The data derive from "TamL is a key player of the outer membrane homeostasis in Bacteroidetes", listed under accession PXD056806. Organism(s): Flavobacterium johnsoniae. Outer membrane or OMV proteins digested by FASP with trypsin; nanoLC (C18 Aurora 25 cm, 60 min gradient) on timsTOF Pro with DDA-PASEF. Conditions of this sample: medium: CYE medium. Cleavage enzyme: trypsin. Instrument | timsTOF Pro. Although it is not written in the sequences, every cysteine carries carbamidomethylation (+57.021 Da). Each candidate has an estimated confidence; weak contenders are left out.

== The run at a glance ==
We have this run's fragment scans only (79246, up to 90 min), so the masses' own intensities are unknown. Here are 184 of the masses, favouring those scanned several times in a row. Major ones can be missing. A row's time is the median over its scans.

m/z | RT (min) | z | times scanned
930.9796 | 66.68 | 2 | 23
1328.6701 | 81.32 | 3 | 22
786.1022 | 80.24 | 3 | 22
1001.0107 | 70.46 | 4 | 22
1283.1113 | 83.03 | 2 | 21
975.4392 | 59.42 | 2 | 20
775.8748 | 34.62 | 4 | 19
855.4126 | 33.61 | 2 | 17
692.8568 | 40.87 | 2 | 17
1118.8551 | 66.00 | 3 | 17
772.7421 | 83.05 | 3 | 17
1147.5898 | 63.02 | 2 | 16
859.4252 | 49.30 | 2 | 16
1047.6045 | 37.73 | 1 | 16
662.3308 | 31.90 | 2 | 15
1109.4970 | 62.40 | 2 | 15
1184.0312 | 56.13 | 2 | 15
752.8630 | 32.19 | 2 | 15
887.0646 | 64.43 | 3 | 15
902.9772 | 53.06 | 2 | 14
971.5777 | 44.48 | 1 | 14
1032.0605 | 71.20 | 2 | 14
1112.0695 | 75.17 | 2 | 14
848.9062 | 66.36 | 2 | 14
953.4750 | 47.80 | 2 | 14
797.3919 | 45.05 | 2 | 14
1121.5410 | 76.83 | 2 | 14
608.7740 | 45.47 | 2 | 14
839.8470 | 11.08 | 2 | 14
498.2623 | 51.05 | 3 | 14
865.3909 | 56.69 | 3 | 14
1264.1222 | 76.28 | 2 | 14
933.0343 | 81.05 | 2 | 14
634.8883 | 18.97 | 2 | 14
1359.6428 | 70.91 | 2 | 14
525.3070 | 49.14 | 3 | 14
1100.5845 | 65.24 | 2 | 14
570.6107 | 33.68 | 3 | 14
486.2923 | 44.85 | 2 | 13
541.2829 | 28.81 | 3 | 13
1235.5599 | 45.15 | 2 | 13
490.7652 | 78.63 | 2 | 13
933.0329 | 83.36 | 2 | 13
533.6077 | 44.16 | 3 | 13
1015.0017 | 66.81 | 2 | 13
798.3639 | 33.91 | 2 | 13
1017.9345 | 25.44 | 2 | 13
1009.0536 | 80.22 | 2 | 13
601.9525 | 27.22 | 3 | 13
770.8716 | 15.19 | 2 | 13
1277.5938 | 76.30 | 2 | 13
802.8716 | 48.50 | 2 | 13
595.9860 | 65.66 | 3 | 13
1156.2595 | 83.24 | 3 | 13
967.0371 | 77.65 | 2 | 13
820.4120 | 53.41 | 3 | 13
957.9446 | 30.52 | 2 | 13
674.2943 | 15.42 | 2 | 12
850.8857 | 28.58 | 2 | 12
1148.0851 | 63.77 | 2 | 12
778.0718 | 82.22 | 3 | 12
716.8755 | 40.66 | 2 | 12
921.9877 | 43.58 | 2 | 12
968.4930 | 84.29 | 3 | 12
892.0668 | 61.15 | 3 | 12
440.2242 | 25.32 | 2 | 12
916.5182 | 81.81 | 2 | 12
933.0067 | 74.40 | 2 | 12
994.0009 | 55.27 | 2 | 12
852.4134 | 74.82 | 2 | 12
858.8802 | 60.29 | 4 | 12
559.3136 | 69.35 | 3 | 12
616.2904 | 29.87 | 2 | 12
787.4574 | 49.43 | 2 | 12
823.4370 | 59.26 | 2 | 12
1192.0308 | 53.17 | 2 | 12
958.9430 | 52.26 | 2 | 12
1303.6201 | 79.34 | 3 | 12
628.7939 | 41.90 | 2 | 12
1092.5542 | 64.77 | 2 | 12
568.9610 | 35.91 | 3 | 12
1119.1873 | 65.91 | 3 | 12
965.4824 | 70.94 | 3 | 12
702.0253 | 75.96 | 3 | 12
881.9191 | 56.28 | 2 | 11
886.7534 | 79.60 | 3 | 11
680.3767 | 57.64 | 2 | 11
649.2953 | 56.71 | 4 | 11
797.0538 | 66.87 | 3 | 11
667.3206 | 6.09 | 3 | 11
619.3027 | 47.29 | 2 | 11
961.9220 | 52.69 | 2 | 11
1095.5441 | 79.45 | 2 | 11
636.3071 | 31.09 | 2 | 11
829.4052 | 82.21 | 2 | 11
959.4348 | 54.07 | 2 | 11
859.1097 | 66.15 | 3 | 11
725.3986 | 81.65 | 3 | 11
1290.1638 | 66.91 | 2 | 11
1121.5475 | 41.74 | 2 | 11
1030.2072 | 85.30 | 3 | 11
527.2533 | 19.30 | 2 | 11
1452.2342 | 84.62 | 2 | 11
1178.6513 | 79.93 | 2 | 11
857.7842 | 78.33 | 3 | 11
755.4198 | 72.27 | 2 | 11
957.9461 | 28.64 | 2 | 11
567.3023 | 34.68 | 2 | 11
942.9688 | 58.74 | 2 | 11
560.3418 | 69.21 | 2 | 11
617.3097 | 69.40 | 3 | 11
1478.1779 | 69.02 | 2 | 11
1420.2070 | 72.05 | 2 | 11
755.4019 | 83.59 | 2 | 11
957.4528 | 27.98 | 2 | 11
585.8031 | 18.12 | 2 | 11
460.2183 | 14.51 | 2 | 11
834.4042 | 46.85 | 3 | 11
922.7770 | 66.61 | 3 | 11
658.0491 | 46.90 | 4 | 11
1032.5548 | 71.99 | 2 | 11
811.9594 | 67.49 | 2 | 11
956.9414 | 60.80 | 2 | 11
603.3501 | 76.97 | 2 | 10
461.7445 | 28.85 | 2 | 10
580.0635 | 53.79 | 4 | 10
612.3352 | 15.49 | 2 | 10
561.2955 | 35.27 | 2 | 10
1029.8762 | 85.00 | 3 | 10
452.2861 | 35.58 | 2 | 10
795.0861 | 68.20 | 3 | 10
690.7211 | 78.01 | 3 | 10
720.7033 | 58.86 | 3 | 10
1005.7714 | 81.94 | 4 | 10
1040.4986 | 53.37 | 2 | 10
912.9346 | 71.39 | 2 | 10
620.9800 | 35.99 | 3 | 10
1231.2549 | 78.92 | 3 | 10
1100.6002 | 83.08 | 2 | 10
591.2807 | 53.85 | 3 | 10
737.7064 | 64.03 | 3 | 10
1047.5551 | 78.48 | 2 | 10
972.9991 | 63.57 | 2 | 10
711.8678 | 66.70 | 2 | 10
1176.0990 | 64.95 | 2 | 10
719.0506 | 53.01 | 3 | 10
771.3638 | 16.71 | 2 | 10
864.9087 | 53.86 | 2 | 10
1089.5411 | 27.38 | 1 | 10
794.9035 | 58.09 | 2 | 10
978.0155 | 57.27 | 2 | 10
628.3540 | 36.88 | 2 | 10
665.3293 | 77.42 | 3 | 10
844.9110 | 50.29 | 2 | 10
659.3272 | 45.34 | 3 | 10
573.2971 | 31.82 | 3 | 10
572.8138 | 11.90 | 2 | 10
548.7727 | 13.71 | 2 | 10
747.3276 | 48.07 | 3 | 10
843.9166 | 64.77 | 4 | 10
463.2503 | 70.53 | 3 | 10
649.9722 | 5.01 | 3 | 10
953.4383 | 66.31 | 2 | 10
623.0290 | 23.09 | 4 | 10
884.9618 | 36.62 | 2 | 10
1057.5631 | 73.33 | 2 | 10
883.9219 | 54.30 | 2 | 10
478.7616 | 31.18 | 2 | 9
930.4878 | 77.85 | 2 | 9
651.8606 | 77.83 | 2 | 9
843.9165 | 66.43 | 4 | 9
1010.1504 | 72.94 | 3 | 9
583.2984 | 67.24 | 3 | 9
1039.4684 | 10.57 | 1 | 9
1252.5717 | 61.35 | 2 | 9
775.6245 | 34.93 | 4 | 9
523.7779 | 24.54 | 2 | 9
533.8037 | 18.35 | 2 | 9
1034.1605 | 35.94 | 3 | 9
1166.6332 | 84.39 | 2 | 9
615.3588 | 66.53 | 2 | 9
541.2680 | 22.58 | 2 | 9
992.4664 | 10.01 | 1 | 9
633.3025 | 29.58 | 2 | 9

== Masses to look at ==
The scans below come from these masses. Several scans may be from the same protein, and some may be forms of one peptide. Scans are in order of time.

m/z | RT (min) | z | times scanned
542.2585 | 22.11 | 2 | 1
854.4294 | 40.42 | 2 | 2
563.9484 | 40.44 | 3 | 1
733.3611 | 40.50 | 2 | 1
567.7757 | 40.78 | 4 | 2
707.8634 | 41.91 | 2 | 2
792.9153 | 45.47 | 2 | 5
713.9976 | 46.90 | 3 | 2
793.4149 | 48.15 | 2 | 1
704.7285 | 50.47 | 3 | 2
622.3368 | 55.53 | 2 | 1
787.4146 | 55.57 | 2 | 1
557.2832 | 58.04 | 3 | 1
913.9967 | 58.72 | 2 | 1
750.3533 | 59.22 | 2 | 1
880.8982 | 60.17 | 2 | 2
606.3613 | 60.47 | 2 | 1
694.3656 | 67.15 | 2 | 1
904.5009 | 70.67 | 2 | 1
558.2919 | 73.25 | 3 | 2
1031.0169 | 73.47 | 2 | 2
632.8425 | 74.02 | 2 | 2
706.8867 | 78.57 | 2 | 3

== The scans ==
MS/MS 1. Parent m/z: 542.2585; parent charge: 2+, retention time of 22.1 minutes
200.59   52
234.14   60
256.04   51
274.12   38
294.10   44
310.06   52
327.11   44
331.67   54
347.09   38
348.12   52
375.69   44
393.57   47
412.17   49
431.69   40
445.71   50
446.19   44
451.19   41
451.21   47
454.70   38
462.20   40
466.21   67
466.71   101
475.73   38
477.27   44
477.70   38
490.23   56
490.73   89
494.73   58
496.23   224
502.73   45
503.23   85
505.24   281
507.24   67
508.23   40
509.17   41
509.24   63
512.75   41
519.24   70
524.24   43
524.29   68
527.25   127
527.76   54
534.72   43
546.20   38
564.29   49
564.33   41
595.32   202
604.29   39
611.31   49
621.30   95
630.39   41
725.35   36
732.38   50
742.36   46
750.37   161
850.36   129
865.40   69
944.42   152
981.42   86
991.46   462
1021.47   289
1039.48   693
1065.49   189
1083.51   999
Assigned peaks: [(234.14, "y2"), (375.69, "y6^2+"), (477.27, "y4"), (564.29, "y5"), (732.38, "y6-H2O"), (750.37, "y6"), (850.36, "b7"), (865.40, "y7"), (1083.51, "precursor")]
Best hit: AFDWSKDSK 90%

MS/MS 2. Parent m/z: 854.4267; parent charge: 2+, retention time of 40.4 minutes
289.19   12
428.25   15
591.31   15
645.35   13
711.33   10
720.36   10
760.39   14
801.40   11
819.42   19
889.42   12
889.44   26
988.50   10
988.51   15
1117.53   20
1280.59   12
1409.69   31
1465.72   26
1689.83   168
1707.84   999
Assigned peaks: [(289.19, "y3"), (428.25, "b4"), (591.31, "b5"), (645.35, "y6"), (720.36, "b6"), (760.39, "y7"), (801.40, "b7-H2O"), (819.42, "b7"), (889.42, "y8"), (988.50, "y9"), (1117.53, "y10"), (1280.59, "y11"), (1465.72, "y13"), (1707.84, "precursor")]
Best hit: ELGKYEVEDQIDAAK 90%

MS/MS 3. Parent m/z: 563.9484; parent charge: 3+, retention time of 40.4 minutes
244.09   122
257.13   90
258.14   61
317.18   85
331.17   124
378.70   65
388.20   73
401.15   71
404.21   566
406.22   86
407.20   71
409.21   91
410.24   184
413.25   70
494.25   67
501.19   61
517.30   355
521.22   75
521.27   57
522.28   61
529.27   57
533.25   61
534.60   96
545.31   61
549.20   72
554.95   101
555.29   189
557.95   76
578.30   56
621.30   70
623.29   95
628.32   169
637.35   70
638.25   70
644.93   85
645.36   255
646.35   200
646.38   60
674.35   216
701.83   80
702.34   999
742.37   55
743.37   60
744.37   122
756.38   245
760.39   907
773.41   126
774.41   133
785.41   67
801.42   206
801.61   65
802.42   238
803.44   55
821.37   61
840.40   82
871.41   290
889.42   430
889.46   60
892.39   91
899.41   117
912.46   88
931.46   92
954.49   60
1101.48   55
Relative to scan 2, this peptide measures about 18.02 Da lighter. The peaks in common include scan 2's y6, y7 and y8. Moved by the same mass: that scan's b4 to 410.24, b6 to 702.34, b7 to 801.42.
Assigned peaks: [(404.21, "y4"), (410.24, "b4"), (517.30, "y5"), (521.22, "int. YEVE"), (555.29, "b5-H2O"), (557.95, "precursor-H2O^3+"), (628.32, "y6-NH3"), (645.36, "y6"), (674.35, "a6"), (702.34, "b6"), (742.37, "y7-H2O"), (760.39, "y7"), (801.42, "b7"), (871.41, "y8-H2O"), (889.42, "y8"), (912.46, "b8-H2O")]
Best hit: [-18.0106]-ELGKYEVEDQIDAAK 60%; none of these 40%

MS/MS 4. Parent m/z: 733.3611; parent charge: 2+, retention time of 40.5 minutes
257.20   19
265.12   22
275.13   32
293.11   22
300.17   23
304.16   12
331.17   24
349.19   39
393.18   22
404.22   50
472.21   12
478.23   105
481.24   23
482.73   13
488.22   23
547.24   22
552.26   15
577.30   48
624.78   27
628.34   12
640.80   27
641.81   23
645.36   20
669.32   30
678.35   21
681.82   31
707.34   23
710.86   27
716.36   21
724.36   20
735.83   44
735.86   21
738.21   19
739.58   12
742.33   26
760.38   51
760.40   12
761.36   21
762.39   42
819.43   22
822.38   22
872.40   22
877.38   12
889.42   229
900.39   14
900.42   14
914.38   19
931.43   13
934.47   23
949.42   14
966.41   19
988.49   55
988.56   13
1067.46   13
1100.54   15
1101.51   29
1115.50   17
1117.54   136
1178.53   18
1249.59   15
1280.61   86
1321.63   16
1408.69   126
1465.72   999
Relative to scan 2, this peptide measures about 242.13 Da lighter. Recurring here: that scan's y6, y7, y8, y9, y10 and y11. Moved by the same mass: that scan's b5 to 349.19 (b3 here), b6 to 478.23 (b4 here), b7 to 577.30 (b5 here).
Assigned peaks: [(331.17, "b3-H2O"), (349.19, "b3"), (404.22, "y4"), (478.23, "b4"), (577.30, "b5"), (624.78, "b11^2+"), (628.34, "y6-NH3"), (640.80, "y11^2+"), (645.36, "y6"), (724.36, "precursor-H2O^2+"), (760.38, "y7"), (872.40, "y8-NH3"), (889.42, "y8"), (931.43, "b8-H2O"), (949.42, "b8"), (988.49, "y9"), (1117.54, "y10"), (1280.61, "y11"), (1408.69, "y12"), (1465.72, "precursor")]
Best hit: GKYEVEDQIDAAK 99%

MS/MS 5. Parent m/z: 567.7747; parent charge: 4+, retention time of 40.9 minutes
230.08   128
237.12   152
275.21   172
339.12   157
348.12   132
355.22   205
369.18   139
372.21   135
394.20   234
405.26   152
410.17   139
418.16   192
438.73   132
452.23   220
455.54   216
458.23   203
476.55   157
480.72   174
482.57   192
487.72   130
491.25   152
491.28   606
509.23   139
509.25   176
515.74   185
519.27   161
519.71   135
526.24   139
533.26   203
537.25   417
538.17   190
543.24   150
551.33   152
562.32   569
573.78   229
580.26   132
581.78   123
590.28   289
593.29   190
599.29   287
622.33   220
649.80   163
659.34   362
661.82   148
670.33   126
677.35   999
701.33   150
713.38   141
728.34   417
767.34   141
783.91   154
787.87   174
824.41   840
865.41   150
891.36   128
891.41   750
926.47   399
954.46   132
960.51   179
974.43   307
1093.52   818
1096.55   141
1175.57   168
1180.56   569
Assigned peaks: [(275.21, "y2"), (394.20, "b11^3+"), (491.28, "y4"), (509.25, "b4"), (562.32, "y5"), (581.78, "b11-H2O^2+"), (622.33, "b5"), (659.34, "y6-H2O"), (677.35, "y6"), (787.87, "b14-NH3^2+"), (824.41, "y7"), (865.41, "b8"), (960.51, "b9-H2O"), (1093.52, "b10"), (1175.57, "y10"), (1180.56, "b11")]
Best hit: NHKELADGIDSYTFDASEKK 99%

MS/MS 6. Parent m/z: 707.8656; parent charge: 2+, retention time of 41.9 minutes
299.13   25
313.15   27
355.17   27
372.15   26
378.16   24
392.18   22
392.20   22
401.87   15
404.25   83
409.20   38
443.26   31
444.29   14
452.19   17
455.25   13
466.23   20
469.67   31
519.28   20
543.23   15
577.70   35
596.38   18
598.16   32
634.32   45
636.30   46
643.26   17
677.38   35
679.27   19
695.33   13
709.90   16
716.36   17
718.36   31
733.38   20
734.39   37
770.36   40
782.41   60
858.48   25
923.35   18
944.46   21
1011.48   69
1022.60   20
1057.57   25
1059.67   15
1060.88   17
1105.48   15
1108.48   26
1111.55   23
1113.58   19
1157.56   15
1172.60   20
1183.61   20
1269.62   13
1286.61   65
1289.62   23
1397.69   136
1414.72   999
Assigned peaks: [(404.25, "y4"), (519.28, "y5"), (634.32, "b5"), (716.36, "b6-NH3"), (733.38, "b6"), (944.46, "y8"), (1011.48, "b8"), (1057.57, "y9"), (1172.60, "y10"), (1269.62, "y11-NH3"), (1286.61, "y11"), (1414.72, "precursor")]
Best hit: KNN[+0.9840]LYVYDVASK 75%; KN[+0.9840]NLYVYDVASK 20%

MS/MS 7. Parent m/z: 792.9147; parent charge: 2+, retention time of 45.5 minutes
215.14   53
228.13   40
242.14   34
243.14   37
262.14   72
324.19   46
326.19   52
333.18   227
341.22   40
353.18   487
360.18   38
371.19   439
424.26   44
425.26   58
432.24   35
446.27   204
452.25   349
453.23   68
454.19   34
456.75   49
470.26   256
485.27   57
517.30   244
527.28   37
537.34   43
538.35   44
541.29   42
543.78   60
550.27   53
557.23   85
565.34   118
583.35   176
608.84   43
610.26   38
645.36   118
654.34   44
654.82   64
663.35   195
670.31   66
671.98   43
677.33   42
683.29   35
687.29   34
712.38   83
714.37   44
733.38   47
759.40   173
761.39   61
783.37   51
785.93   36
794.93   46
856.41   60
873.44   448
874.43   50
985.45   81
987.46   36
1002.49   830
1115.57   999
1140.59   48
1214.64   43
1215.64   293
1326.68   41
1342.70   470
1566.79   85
Assigned peaks: [(215.14, "a2"), (243.14, "b2"), (262.14, "y2"), (333.18, "y3"), (341.22, "int. IQV"), (353.18, "b3-H2O"), (371.19, "b3"), (446.27, "y4"), (452.25, "b4-H2O"), (453.23, "b4-NH3"), (470.26, "b4"), (517.30, "y5"), (565.34, "b5-H2O"), (583.35, "b5"), (645.36, "y6"), (712.38, "b6"), (759.40, "y7"), (856.41, "y8-NH3"), (873.44, "y8"), (985.45, "y9-NH3"), (1002.49, "y9"), (1115.57, "y10"), (1214.64, "y11"), (1342.70, "y12")]
Best hit: EIQVIENNQALADK 99%

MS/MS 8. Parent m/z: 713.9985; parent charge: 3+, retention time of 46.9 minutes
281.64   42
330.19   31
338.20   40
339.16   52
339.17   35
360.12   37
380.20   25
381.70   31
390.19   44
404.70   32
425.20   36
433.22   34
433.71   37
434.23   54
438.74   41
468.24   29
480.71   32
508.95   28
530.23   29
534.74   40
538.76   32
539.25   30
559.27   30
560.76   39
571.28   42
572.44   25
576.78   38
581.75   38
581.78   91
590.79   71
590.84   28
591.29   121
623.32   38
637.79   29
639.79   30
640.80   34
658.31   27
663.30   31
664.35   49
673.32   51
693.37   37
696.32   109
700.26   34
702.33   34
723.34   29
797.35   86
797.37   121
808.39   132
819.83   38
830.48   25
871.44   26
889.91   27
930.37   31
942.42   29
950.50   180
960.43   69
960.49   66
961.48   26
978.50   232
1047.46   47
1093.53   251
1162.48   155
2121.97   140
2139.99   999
Relative to scan 5, the neutral mass is about 128.10 Da lighter. Shared peaks include that scan's b10. Moved by the same mass: that scan's y5 to 434.23 (y4 here), y7 to 696.32 (y6 here), y10 to 1047.46 (y9 here).
Assigned peaks: [(380.20, "b3"), (390.19, "y7-H2O^2+"), (404.70, "b7^2+"), (433.22, "b8^2+"), (433.71, "b8^2+ M+1"), (434.23, "y4"), (480.71, "y8^2+"), (538.76, "b10-NH3^2+"), (581.75, "y10^2+"), (581.78, "b11-H2O^2+"), (590.79, "b11^2+"), (663.30, "b12-H2O^2+"), (693.37, "b6"), (696.32, "y6"), (797.37, "y7"), (808.39, "b7"), (942.42, "y8-H2O"), (960.43, "y8"), (960.49, "b9-H2O"), (961.48, "b9-NH3"), (978.50, "b9"), (1047.46, "y9"), (1093.53, "b10"), (1162.48, "y10"), (2139.99, "precursor")]
Best hit: NHKELADGIDSYTFDASEK 99%

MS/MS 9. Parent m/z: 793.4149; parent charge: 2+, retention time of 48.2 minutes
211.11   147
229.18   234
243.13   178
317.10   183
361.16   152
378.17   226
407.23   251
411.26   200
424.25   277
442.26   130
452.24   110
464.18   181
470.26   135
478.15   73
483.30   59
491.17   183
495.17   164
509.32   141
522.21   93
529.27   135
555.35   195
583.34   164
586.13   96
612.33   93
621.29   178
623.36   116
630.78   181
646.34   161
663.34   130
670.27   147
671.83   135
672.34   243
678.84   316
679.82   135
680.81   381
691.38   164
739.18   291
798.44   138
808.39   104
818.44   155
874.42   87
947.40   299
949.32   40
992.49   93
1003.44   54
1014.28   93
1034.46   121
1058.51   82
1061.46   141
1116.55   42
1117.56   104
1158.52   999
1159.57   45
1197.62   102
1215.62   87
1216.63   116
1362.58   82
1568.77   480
Assigned peaks: [(243.13, "b2"), (442.26, "a4"), (452.24, "b4-H2O"), (470.26, "b4"), (583.34, "b5"), (646.34, "y6"), (663.34, "y12-H2O^2+"), (672.34, "y12^2+"), (874.42, "y8"), (1003.44, "y9"), (1116.55, "y10"), (1197.62, "y11-H2O"), (1215.62, "y11"), (1216.63, "y11 M+1")]
Best hit: EIQVIENNQ[+0.9840]ALADK 35%; none of these 65%

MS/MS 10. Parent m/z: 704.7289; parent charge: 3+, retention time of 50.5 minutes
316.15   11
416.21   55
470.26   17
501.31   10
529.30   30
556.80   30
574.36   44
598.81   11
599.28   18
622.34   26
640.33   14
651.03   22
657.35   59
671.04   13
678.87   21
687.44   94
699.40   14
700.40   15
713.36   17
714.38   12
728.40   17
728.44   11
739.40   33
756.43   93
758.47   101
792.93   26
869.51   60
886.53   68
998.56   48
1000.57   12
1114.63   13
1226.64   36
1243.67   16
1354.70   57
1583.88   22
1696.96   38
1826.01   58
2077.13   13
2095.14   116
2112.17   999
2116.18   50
Assigned peaks: [(416.21, "b4"), (470.26, "int. EIQV"), (529.30, "b5"), (556.80, "b10^2+"), (574.36, "y5"), (622.34, "y11^2+"), (640.33, "b6-NH3"), (657.35, "b6"), (671.04, "y18^3+"), (678.87, "y12^2+"), (687.44, "y6"), (713.36, "b13^2+"), (739.40, "b7-NH3"), (756.43, "b7"), (758.47, "y7"), (869.51, "b8"), (886.53, "y8"), (998.56, "b9"), (1000.57, "y9"), (1114.63, "y10"), (1226.64, "b11"), (1243.67, "y11"), (1354.70, "b12"), (1583.88, "y14"), (1696.96, "y15"), (1826.01, "y16"), (2112.17, "precursor")]
Best hit: TGKEIQVIENNQALADKLK 99%

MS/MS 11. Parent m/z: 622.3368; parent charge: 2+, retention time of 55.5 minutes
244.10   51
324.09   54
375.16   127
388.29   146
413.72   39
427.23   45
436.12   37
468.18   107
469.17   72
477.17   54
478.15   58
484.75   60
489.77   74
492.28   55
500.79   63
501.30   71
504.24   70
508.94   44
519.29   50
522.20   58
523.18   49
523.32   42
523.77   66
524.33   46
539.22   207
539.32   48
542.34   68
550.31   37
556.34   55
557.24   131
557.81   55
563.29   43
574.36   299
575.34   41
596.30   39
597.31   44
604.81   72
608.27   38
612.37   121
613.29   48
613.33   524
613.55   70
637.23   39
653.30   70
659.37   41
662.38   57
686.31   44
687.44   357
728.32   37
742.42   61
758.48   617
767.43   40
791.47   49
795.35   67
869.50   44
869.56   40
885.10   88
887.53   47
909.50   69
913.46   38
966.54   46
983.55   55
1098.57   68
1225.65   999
Relative to scan 10, this peptide measures about 868.51 Da lighter. Recurring here: scan 10's y5, y6 and y7.
Assigned peaks: [(244.10, "b2"), (388.29, "y3"), (427.23, "int. NQAL"), (468.18, "b4-H2O"), (469.17, "b4-NH3"), (492.28, "y9-NH3^2+"), (500.79, "y9^2+"), (539.22, "b5-H2O"), (556.34, "y5-H2O"), (557.24, "b5"), (557.81, "y10^2+"), (574.36, "y5"), (613.33, "precursor-H2O^2+"), (653.30, "b6-NH3"), (687.44, "y6"), (758.48, "y7"), (869.50, "y8-NH3"), (983.55, "y9-NH3")]
Best hit: ENNQALADKLK 99%

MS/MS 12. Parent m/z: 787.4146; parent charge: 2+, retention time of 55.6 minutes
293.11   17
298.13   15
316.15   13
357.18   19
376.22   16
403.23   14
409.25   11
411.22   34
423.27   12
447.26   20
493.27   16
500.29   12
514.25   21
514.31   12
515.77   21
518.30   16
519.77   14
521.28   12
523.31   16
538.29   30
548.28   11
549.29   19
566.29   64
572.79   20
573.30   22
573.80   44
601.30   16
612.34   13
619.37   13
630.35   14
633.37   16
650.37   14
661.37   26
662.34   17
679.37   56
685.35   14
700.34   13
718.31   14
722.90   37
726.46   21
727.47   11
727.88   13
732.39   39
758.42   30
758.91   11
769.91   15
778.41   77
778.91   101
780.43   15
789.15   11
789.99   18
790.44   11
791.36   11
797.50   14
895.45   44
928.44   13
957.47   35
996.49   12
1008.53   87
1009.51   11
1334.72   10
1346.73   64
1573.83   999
Assigned peaks: [(316.15, "b3"), (357.18, "int. DVAA"), (376.22, "y4"), (411.22, "b4-H2O"), (447.26, "y5"), (500.29, "y6-H2O"), (518.30, "y6"), (519.77, "b9-H2O^2+"), (548.28, "b5-H2O"), (566.29, "b5"), (573.30, "y11^2+"), (661.37, "b6-H2O"), (679.37, "b6"), (722.90, "y14^2+"), (732.39, "y8"), (778.41, "precursor-H2O^2+"), (778.91, "precursor-NH3^2+"), (895.45, "y9"), (957.47, "b8"), (1008.53, "y10"), (1573.83, "precursor")]
Best hit: EVSLHIYDVAAGTAK 99%

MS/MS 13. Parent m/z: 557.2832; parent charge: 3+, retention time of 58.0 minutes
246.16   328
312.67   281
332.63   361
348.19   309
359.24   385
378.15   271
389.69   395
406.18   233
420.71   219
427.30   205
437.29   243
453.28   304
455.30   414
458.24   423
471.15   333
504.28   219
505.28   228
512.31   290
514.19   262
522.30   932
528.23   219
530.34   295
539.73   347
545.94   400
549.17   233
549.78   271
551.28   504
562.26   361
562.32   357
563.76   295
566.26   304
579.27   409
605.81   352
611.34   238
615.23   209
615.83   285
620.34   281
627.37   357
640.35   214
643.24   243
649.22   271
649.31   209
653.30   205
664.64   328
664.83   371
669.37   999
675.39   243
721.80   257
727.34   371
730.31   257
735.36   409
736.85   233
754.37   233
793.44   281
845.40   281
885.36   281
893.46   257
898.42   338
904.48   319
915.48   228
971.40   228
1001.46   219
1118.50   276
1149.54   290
Assigned peaks: [(246.16, "y2"), (348.19, "int. YIA"), (359.24, "y3"), (437.29, "b4-H2O"), (455.30, "b4"), (505.28, "y4-NH3"), (512.31, "b5"), (522.30, "y4"), (551.28, "precursor-H2O^3+"), (566.26, "b10-NH3^2+"), (669.37, "y5"), (754.37, "b7-H2O"), (898.42, "y7"), (1001.46, "b9")]
Best hit: KVNLGN[-17.0265]YNDFYIAR 60%; KVNLGNYN[-17.0265]DFYIAR 10%; none of these 30%

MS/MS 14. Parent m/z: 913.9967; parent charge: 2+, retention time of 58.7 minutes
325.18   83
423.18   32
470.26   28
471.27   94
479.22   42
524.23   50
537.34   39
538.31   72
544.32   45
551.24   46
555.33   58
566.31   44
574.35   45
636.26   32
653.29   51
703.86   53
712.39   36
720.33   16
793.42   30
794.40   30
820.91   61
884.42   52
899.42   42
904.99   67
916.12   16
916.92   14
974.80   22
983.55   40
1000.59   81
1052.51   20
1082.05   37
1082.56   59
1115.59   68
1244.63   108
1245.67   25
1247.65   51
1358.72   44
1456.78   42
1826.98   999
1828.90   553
Relative to scan 7, the neutral mass is about 242.16 Da heavier. Recurring here: scan 7's b4 and b6. Moved by the same mass: that scan's y8 to 1115.59 (y10 here), y11 to 1456.78 (y13 here).
Assigned peaks: [(470.26, "b4"), (566.31, "b5-NH3"), (574.35, "y5"), (712.39, "b6"), (904.99, "precursor-H2O^2+"), (983.55, "y9-NH3"), (1000.59, "y9"), (1052.51, "b9-NH3"), (1115.59, "y10"), (1244.63, "y11"), (1456.78, "y13"), (1826.98, "precursor")]
Best hit: EIQVIEN[+0.9840]NQALADKLK 50%; EIQVIENNQ[+0.9840]ALADKLK 20%; EIQVIENN[+0.9840]QALADKLK 15%; none of these 15%

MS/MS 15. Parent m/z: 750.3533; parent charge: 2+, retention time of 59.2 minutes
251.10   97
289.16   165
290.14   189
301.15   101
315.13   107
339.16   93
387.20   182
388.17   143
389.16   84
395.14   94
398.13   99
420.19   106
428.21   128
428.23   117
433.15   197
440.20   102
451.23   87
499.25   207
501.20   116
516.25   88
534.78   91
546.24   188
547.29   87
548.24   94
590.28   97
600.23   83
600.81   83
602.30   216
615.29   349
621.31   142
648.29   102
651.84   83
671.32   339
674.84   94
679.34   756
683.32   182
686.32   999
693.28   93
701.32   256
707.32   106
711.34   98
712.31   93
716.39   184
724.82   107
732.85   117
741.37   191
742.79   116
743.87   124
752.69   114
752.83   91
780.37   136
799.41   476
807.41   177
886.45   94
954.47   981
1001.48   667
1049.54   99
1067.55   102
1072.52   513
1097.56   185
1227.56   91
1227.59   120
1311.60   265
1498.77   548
Assigned peaks: [(433.15, "b4"), (546.24, "b5"), (671.32, "y11^2+"), (679.34, "y6"), (807.41, "y7"), (954.47, "y8"), (1049.54, "y9-H2O"), (1067.55, "y9"), (1227.59, "y10")]
Best hit: ASNCIFQGNDVFK 99%

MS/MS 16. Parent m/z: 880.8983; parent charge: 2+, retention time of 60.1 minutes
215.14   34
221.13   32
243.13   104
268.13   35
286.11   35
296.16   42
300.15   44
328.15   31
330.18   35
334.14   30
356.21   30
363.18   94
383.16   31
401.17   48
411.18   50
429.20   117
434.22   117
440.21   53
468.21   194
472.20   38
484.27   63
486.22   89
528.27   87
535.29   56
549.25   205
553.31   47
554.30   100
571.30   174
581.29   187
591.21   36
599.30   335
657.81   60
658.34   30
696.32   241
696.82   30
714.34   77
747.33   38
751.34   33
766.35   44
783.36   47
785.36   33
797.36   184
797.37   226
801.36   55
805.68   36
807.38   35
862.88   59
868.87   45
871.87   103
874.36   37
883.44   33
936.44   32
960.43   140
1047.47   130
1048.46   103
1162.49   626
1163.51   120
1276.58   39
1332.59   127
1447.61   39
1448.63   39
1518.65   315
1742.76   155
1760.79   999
Compared with scan 8, the neutral mass is about 379.19 Da lighter. Shared peaks include that scan's y4, y6, y7, y8, y9 and y10. Moved by the same mass: scan 8's b7 to 429.20 (b4 here), b9 to 599.30 (b6 here), b10 to 714.34 (b7 here).
Assigned peaks: [(215.14, "a2"), (243.13, "b2"), (296.16, "b3-H2O"), (363.18, "y3"), (401.17, "int. DGID"), (411.18, "b4-H2O"), (429.20, "b4"), (434.22, "y4"), (468.21, "b5-H2O"), (472.20, "y8-NH3^2+"), (486.22, "b5"), (549.25, "y5"), (571.30, "a6"), (581.29, "b6-H2O"), (599.30, "b6"), (657.81, "y12-H2O^2+"), (696.32, "y6"), (714.34, "b7"), (751.34, "y14-NH3^2+"), (783.36, "b8-H2O"), (797.37, "y7"), (801.36, "b8"), (807.38, "y15-H2O^2+"), (871.87, "precursor-H2O^2+"), (960.43, "y8"), (1047.47, "y9"), (1162.49, "y10"), (1332.59, "y12"), (1447.61, "y13"), (1518.65, "y14"), (1760.79, "precursor")]
Best hit: ELADGIDSYTFDASEK 99%

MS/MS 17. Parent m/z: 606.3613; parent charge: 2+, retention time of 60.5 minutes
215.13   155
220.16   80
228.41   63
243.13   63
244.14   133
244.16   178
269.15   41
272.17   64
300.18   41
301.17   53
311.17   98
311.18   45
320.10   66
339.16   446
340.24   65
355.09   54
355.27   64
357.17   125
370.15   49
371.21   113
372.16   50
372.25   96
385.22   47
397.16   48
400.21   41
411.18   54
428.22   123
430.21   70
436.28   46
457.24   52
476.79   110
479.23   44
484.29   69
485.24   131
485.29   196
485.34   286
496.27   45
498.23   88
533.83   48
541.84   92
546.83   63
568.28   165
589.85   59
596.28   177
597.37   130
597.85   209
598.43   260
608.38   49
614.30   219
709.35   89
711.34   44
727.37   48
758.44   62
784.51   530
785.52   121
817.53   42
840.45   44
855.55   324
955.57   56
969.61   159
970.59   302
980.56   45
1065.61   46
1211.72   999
Assigned peaks: [(243.13, "b2"), (244.16, "y2"), (339.16, "b3-H2O"), (357.17, "b3"), (371.21, "int. AWI"), (372.16, "int. NAW"), (372.25, "y3"), (411.18, "b4-NH3"), (428.22, "b4"), (476.79, "y8-NH3^2+"), (485.29, "y8^2+"), (485.34, "y4"), (541.84, "y9^2+"), (596.28, "b5-H2O"), (597.37, "precursor-H2O^2+"), (597.85, "precursor-NH3^2+"), (598.43, "y5"), (614.30, "b5"), (727.37, "b6"), (784.51, "y6"), (840.45, "b7"), (855.55, "y7"), (969.61, "y8"), (1065.61, "b9")]
Best hit: ELNAWILKPK 99%

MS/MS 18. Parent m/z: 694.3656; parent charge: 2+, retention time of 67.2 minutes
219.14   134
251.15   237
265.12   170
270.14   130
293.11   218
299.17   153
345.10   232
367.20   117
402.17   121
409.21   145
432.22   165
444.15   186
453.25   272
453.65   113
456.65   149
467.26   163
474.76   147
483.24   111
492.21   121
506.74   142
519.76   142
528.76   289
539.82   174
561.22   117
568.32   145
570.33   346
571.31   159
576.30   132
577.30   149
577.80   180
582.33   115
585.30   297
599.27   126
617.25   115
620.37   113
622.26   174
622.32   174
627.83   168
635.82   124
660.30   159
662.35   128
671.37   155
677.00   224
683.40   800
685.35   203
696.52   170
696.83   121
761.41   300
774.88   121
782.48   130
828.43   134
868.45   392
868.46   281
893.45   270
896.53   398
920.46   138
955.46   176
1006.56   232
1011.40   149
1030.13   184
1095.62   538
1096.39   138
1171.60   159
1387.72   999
Assigned peaks: [(219.14, "y2"), (265.12, "a2"), (293.11, "b2"), (453.25, "int. HTLT"), (492.21, "b4"), (519.76, "b9-H2O^2+"), (528.76, "b9^2+"), (570.33, "y5"), (576.30, "b10-H2O^2+"), (585.30, "b10^2+"), (635.82, "b11^2+"), (683.40, "y6"), (685.35, "precursor-H2O^2+"), (782.48, "y7"), (896.53, "y8"), (955.46, "b8"), (1006.56, "y9-H2O"), (1095.62, "y10"), (1387.72, "precursor")]
Best hit: YEAQNVLHTLTV 99%

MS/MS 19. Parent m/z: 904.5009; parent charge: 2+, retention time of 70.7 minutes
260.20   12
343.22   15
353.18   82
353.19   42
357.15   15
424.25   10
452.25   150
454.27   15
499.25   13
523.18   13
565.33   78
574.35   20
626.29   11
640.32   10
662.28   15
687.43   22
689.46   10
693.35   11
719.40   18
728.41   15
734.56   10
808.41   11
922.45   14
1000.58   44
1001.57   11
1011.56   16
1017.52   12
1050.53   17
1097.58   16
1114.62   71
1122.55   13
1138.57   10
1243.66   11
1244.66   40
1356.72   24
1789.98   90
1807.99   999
Compared with scan 10, the neutral mass is about 304.18 Da lighter. The peaks in common include scan 10's y5, y6, y9, y10 and y11. Shifted by that mass: that scan's b6 to 353.18 (b3 here), b7 to 452.25 (b4 here), b8 to 565.33 (b5 here), b11 to 922.45 (b8 here), b12 to 1050.53 (b9 here).
Assigned peaks: [(260.20, "y2"), (353.18, "b3"), (357.15, "int. NNQ"), (424.25, "a4"), (452.25, "b4"), (565.33, "b5"), (574.35, "y5"), (687.43, "y6"), (719.40, "y13-H2O^2+"), (728.41, "y13^2+"), (808.41, "b7"), (922.45, "b8"), (1000.58, "y9"), (1050.53, "b9"), (1097.58, "y10-NH3"), (1114.62, "y10"), (1243.66, "y11"), (1356.72, "y12"), (1807.99, "precursor")]
Best hit: [-18.0106]-EIQVIENNQALADKLK 75%; none of these 25%

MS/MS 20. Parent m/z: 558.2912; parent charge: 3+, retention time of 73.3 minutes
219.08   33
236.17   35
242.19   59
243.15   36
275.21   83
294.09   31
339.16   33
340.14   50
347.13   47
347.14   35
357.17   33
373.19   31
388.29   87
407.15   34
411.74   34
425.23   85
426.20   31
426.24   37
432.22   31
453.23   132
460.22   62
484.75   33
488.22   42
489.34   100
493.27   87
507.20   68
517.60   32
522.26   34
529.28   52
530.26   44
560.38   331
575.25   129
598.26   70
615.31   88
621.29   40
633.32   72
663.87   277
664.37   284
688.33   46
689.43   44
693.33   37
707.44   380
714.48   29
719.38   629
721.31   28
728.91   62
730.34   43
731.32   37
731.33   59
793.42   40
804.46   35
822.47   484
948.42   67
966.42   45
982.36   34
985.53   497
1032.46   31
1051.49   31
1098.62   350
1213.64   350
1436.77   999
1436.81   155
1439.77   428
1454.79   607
Assigned peaks: [(219.08, "b2"), (236.17, "y4-H2O^2+"), (242.19, "int. LK"), (275.21, "y2"), (347.14, "b3"), (373.19, "int. MQI"), (388.29, "y3"), (411.74, "y7^2+"), (460.22, "b4"), (484.75, "y8-NH3^2+"), (489.34, "y4"), (493.27, "y8^2+"), (529.28, "y13^3+"), (560.38, "y5"), (575.25, "b5"), (663.87, "y11^2+"), (664.37, "y11^2+ M+1"), (688.33, "b6"), (689.43, "y6-H2O"), (707.44, "y6"), (719.38, "y12-NH3^2+"), (793.42, "y13^2+"), (804.46, "y7-H2O"), (822.47, "y7"), (948.42, "b8-H2O"), (966.42, "b8"), (985.53, "y8"), (1098.62, "y9"), (1213.64, "y10"), (1436.77, "y12-H2O"), (1454.79, "y12")]
Best hit: SMQIDLYDFATLKK 99%

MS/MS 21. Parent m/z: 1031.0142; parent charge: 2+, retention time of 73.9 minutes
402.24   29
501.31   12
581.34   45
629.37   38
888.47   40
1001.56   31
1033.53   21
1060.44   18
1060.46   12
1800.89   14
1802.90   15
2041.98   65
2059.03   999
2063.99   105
Assigned peaks: [(402.24, "y3"), (501.31, "y4"), (629.37, "y5"), (888.47, "y7"), (1001.56, "y8"), (1060.46, "b9")]
Best hit: MQWTNDANVLCVQVLNR 90%

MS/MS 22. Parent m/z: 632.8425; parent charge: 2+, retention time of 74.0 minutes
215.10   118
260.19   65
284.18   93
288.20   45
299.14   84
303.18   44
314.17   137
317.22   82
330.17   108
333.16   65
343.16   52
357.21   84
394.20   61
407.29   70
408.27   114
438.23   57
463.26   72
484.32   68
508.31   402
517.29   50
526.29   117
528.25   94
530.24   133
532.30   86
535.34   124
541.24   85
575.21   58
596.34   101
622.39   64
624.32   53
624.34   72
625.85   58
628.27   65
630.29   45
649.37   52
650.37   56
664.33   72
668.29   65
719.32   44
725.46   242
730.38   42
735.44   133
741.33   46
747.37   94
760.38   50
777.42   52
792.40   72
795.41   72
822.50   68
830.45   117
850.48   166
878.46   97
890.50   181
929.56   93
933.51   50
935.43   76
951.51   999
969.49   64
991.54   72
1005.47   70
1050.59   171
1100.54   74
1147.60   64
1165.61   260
Assigned peaks: [(215.10, "b2"), (260.19, "y2"), (314.17, "b3"), (343.16, "int. DNL"), (508.31, "y4"), (530.24, "b5"), (624.34, "precursor-NH3^2+"), (735.44, "y6"), (850.48, "y7"), (933.51, "y8-H2O"), (951.51, "y8"), (1005.47, "b9"), (1050.59, "y9"), (1147.60, "y10-H2O"), (1165.61, "y10")]
Best hit: VDVTDNLTFLK 99%

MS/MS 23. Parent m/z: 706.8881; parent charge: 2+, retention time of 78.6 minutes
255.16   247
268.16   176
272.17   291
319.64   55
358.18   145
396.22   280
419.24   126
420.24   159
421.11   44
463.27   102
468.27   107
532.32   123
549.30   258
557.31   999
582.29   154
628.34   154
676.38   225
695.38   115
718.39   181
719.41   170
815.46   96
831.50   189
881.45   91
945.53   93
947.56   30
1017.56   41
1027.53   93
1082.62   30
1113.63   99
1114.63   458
Assigned peaks: [(272.17, "y2"), (396.22, "int. IPAN"), (419.24, "y3"), (532.32, "y4"), (557.31, "y9^2+"), (582.29, "b6"), (695.38, "b7"), (718.39, "y5"), (831.50, "y6"), (881.45, "b8"), (945.53, "y7"), (1113.63, "y9")]
Best hit: GEIPANLWLFPR 99%

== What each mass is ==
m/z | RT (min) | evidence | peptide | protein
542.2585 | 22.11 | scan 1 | AFDWSKDSK | Peptidase family S9B, dipeptidylpeptidase IV domain protein (A5FK22)
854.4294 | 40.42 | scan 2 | ELGKYEVEDQIDAAK | Peptidase family S9B, dipeptidylpeptidase IV domain protein (A5FK22)
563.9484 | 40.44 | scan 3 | [-18.0106]-ELGKYEVEDQIDAAK (uncertain) | Peptidase family S9B, dipeptidylpeptidase IV domain protein (A5FK22), if the peptide is right
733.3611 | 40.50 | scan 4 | GKYEVEDQIDAAK | Peptidase family S9B, dipeptidylpeptidase IV domain protein (A5FK22)
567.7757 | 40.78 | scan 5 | NHKELADGIDSYTFDASEKK | Peptidase family S9B, dipeptidylpeptidase IV domain protein (A5FK22)
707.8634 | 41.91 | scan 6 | KNN[+0.9840]LYVYDVASK (site uncertain) | Peptidase family S9B, dipeptidylpeptidase IV domain protein (A5FK22)
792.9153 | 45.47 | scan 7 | EIQVIENNQALADK | Peptidase family S9B, dipeptidylpeptidase IV domain protein (A5FK22)
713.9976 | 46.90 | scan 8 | NHKELADGIDSYTFDASEK | Peptidase family S9B, dipeptidylpeptidase IV domain protein (A5FK22)
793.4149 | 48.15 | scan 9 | EIQVIENNQ[+0.9840]ALADK (only a guess) | Peptidase family S9B, dipeptidylpeptidase IV domain protein (A5FK22), if the peptide is right
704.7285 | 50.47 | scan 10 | TGKEIQVIENNQALADKLK | Peptidase family S9B, dipeptidylpeptidase IV domain protein (A5FK22)
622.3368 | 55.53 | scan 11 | ENNQALADKLK | Peptidase family S9B, dipeptidylpeptidase IV domain protein (A5FK22)
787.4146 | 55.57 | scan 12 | EVSLHIYDVAAGTAK | Peptidase family S9B, dipeptidylpeptidase IV domain protein (A5FK22)
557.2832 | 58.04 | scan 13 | KVNLGN[-17.0265]YNDFYIAR (uncertain) | Peptidase family S9B, dipeptidylpeptidase IV domain protein (A5FK22), if the peptide is right
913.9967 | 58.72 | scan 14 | EIQVIEN[+0.9840]NQALADKLK (site uncertain) | Peptidase family S9B, dipeptidylpeptidase IV domain protein (A5FK22)
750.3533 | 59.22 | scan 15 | ASNCIFQGNDVFK | Peptidase family S9B, dipeptidylpeptidase IV domain protein (A5FK22)
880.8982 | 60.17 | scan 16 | ELADGIDSYTFDASEK | Peptidase family S9B, dipeptidylpeptidase IV domain protein (A5FK22)
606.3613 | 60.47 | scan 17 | ELNAWILKPK | Peptidase family S9B, dipeptidylpeptidase IV domain protein (A5FK22)
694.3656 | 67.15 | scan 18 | YEAQNVLHTLTV | HEAT repeat domain-containing protein (A5FCY7)
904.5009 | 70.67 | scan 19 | [-18.0106]-EIQVIENNQALADKLK (uncertain) | Peptidase family S9B, dipeptidylpeptidase IV domain protein (A5FK22), if the peptide is right
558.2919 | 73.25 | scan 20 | SMQIDLYDFATLKK | Peptidase family S9B, dipeptidylpeptidase IV domain protein (A5FK22)
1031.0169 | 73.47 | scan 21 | MQWTNDANVLCVQVLNR | Peptidase family S9B, dipeptidylpeptidase IV domain protein (A5FK22)
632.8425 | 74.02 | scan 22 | VDVTDNLTFLK | Peptidase family S9B, dipeptidylpeptidase IV domain protein (A5FK22)
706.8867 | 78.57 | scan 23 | GEIPANLWLFPR | Choloylglycine hydrolase (A0A1J7CGW3)

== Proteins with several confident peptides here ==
- Scans 1, 2, 4, 5, 6, 7, 8, 10, 11, 12, 14, 15, 16, 17, 20, 21 and 22: 17 peptides of Peptidase family S9B, dipeptidylpeptidase IV domain protein (Fjoh_1419, A5FK22). These scans cover residues 61-74, 83-102, 156-167, 199-207, 249-263, 278-294, 323-333, 447-465, 484-493, 560-574 and 599-611 of its 723 residues. Scans 3, 9, 13 and 19 may belong here too.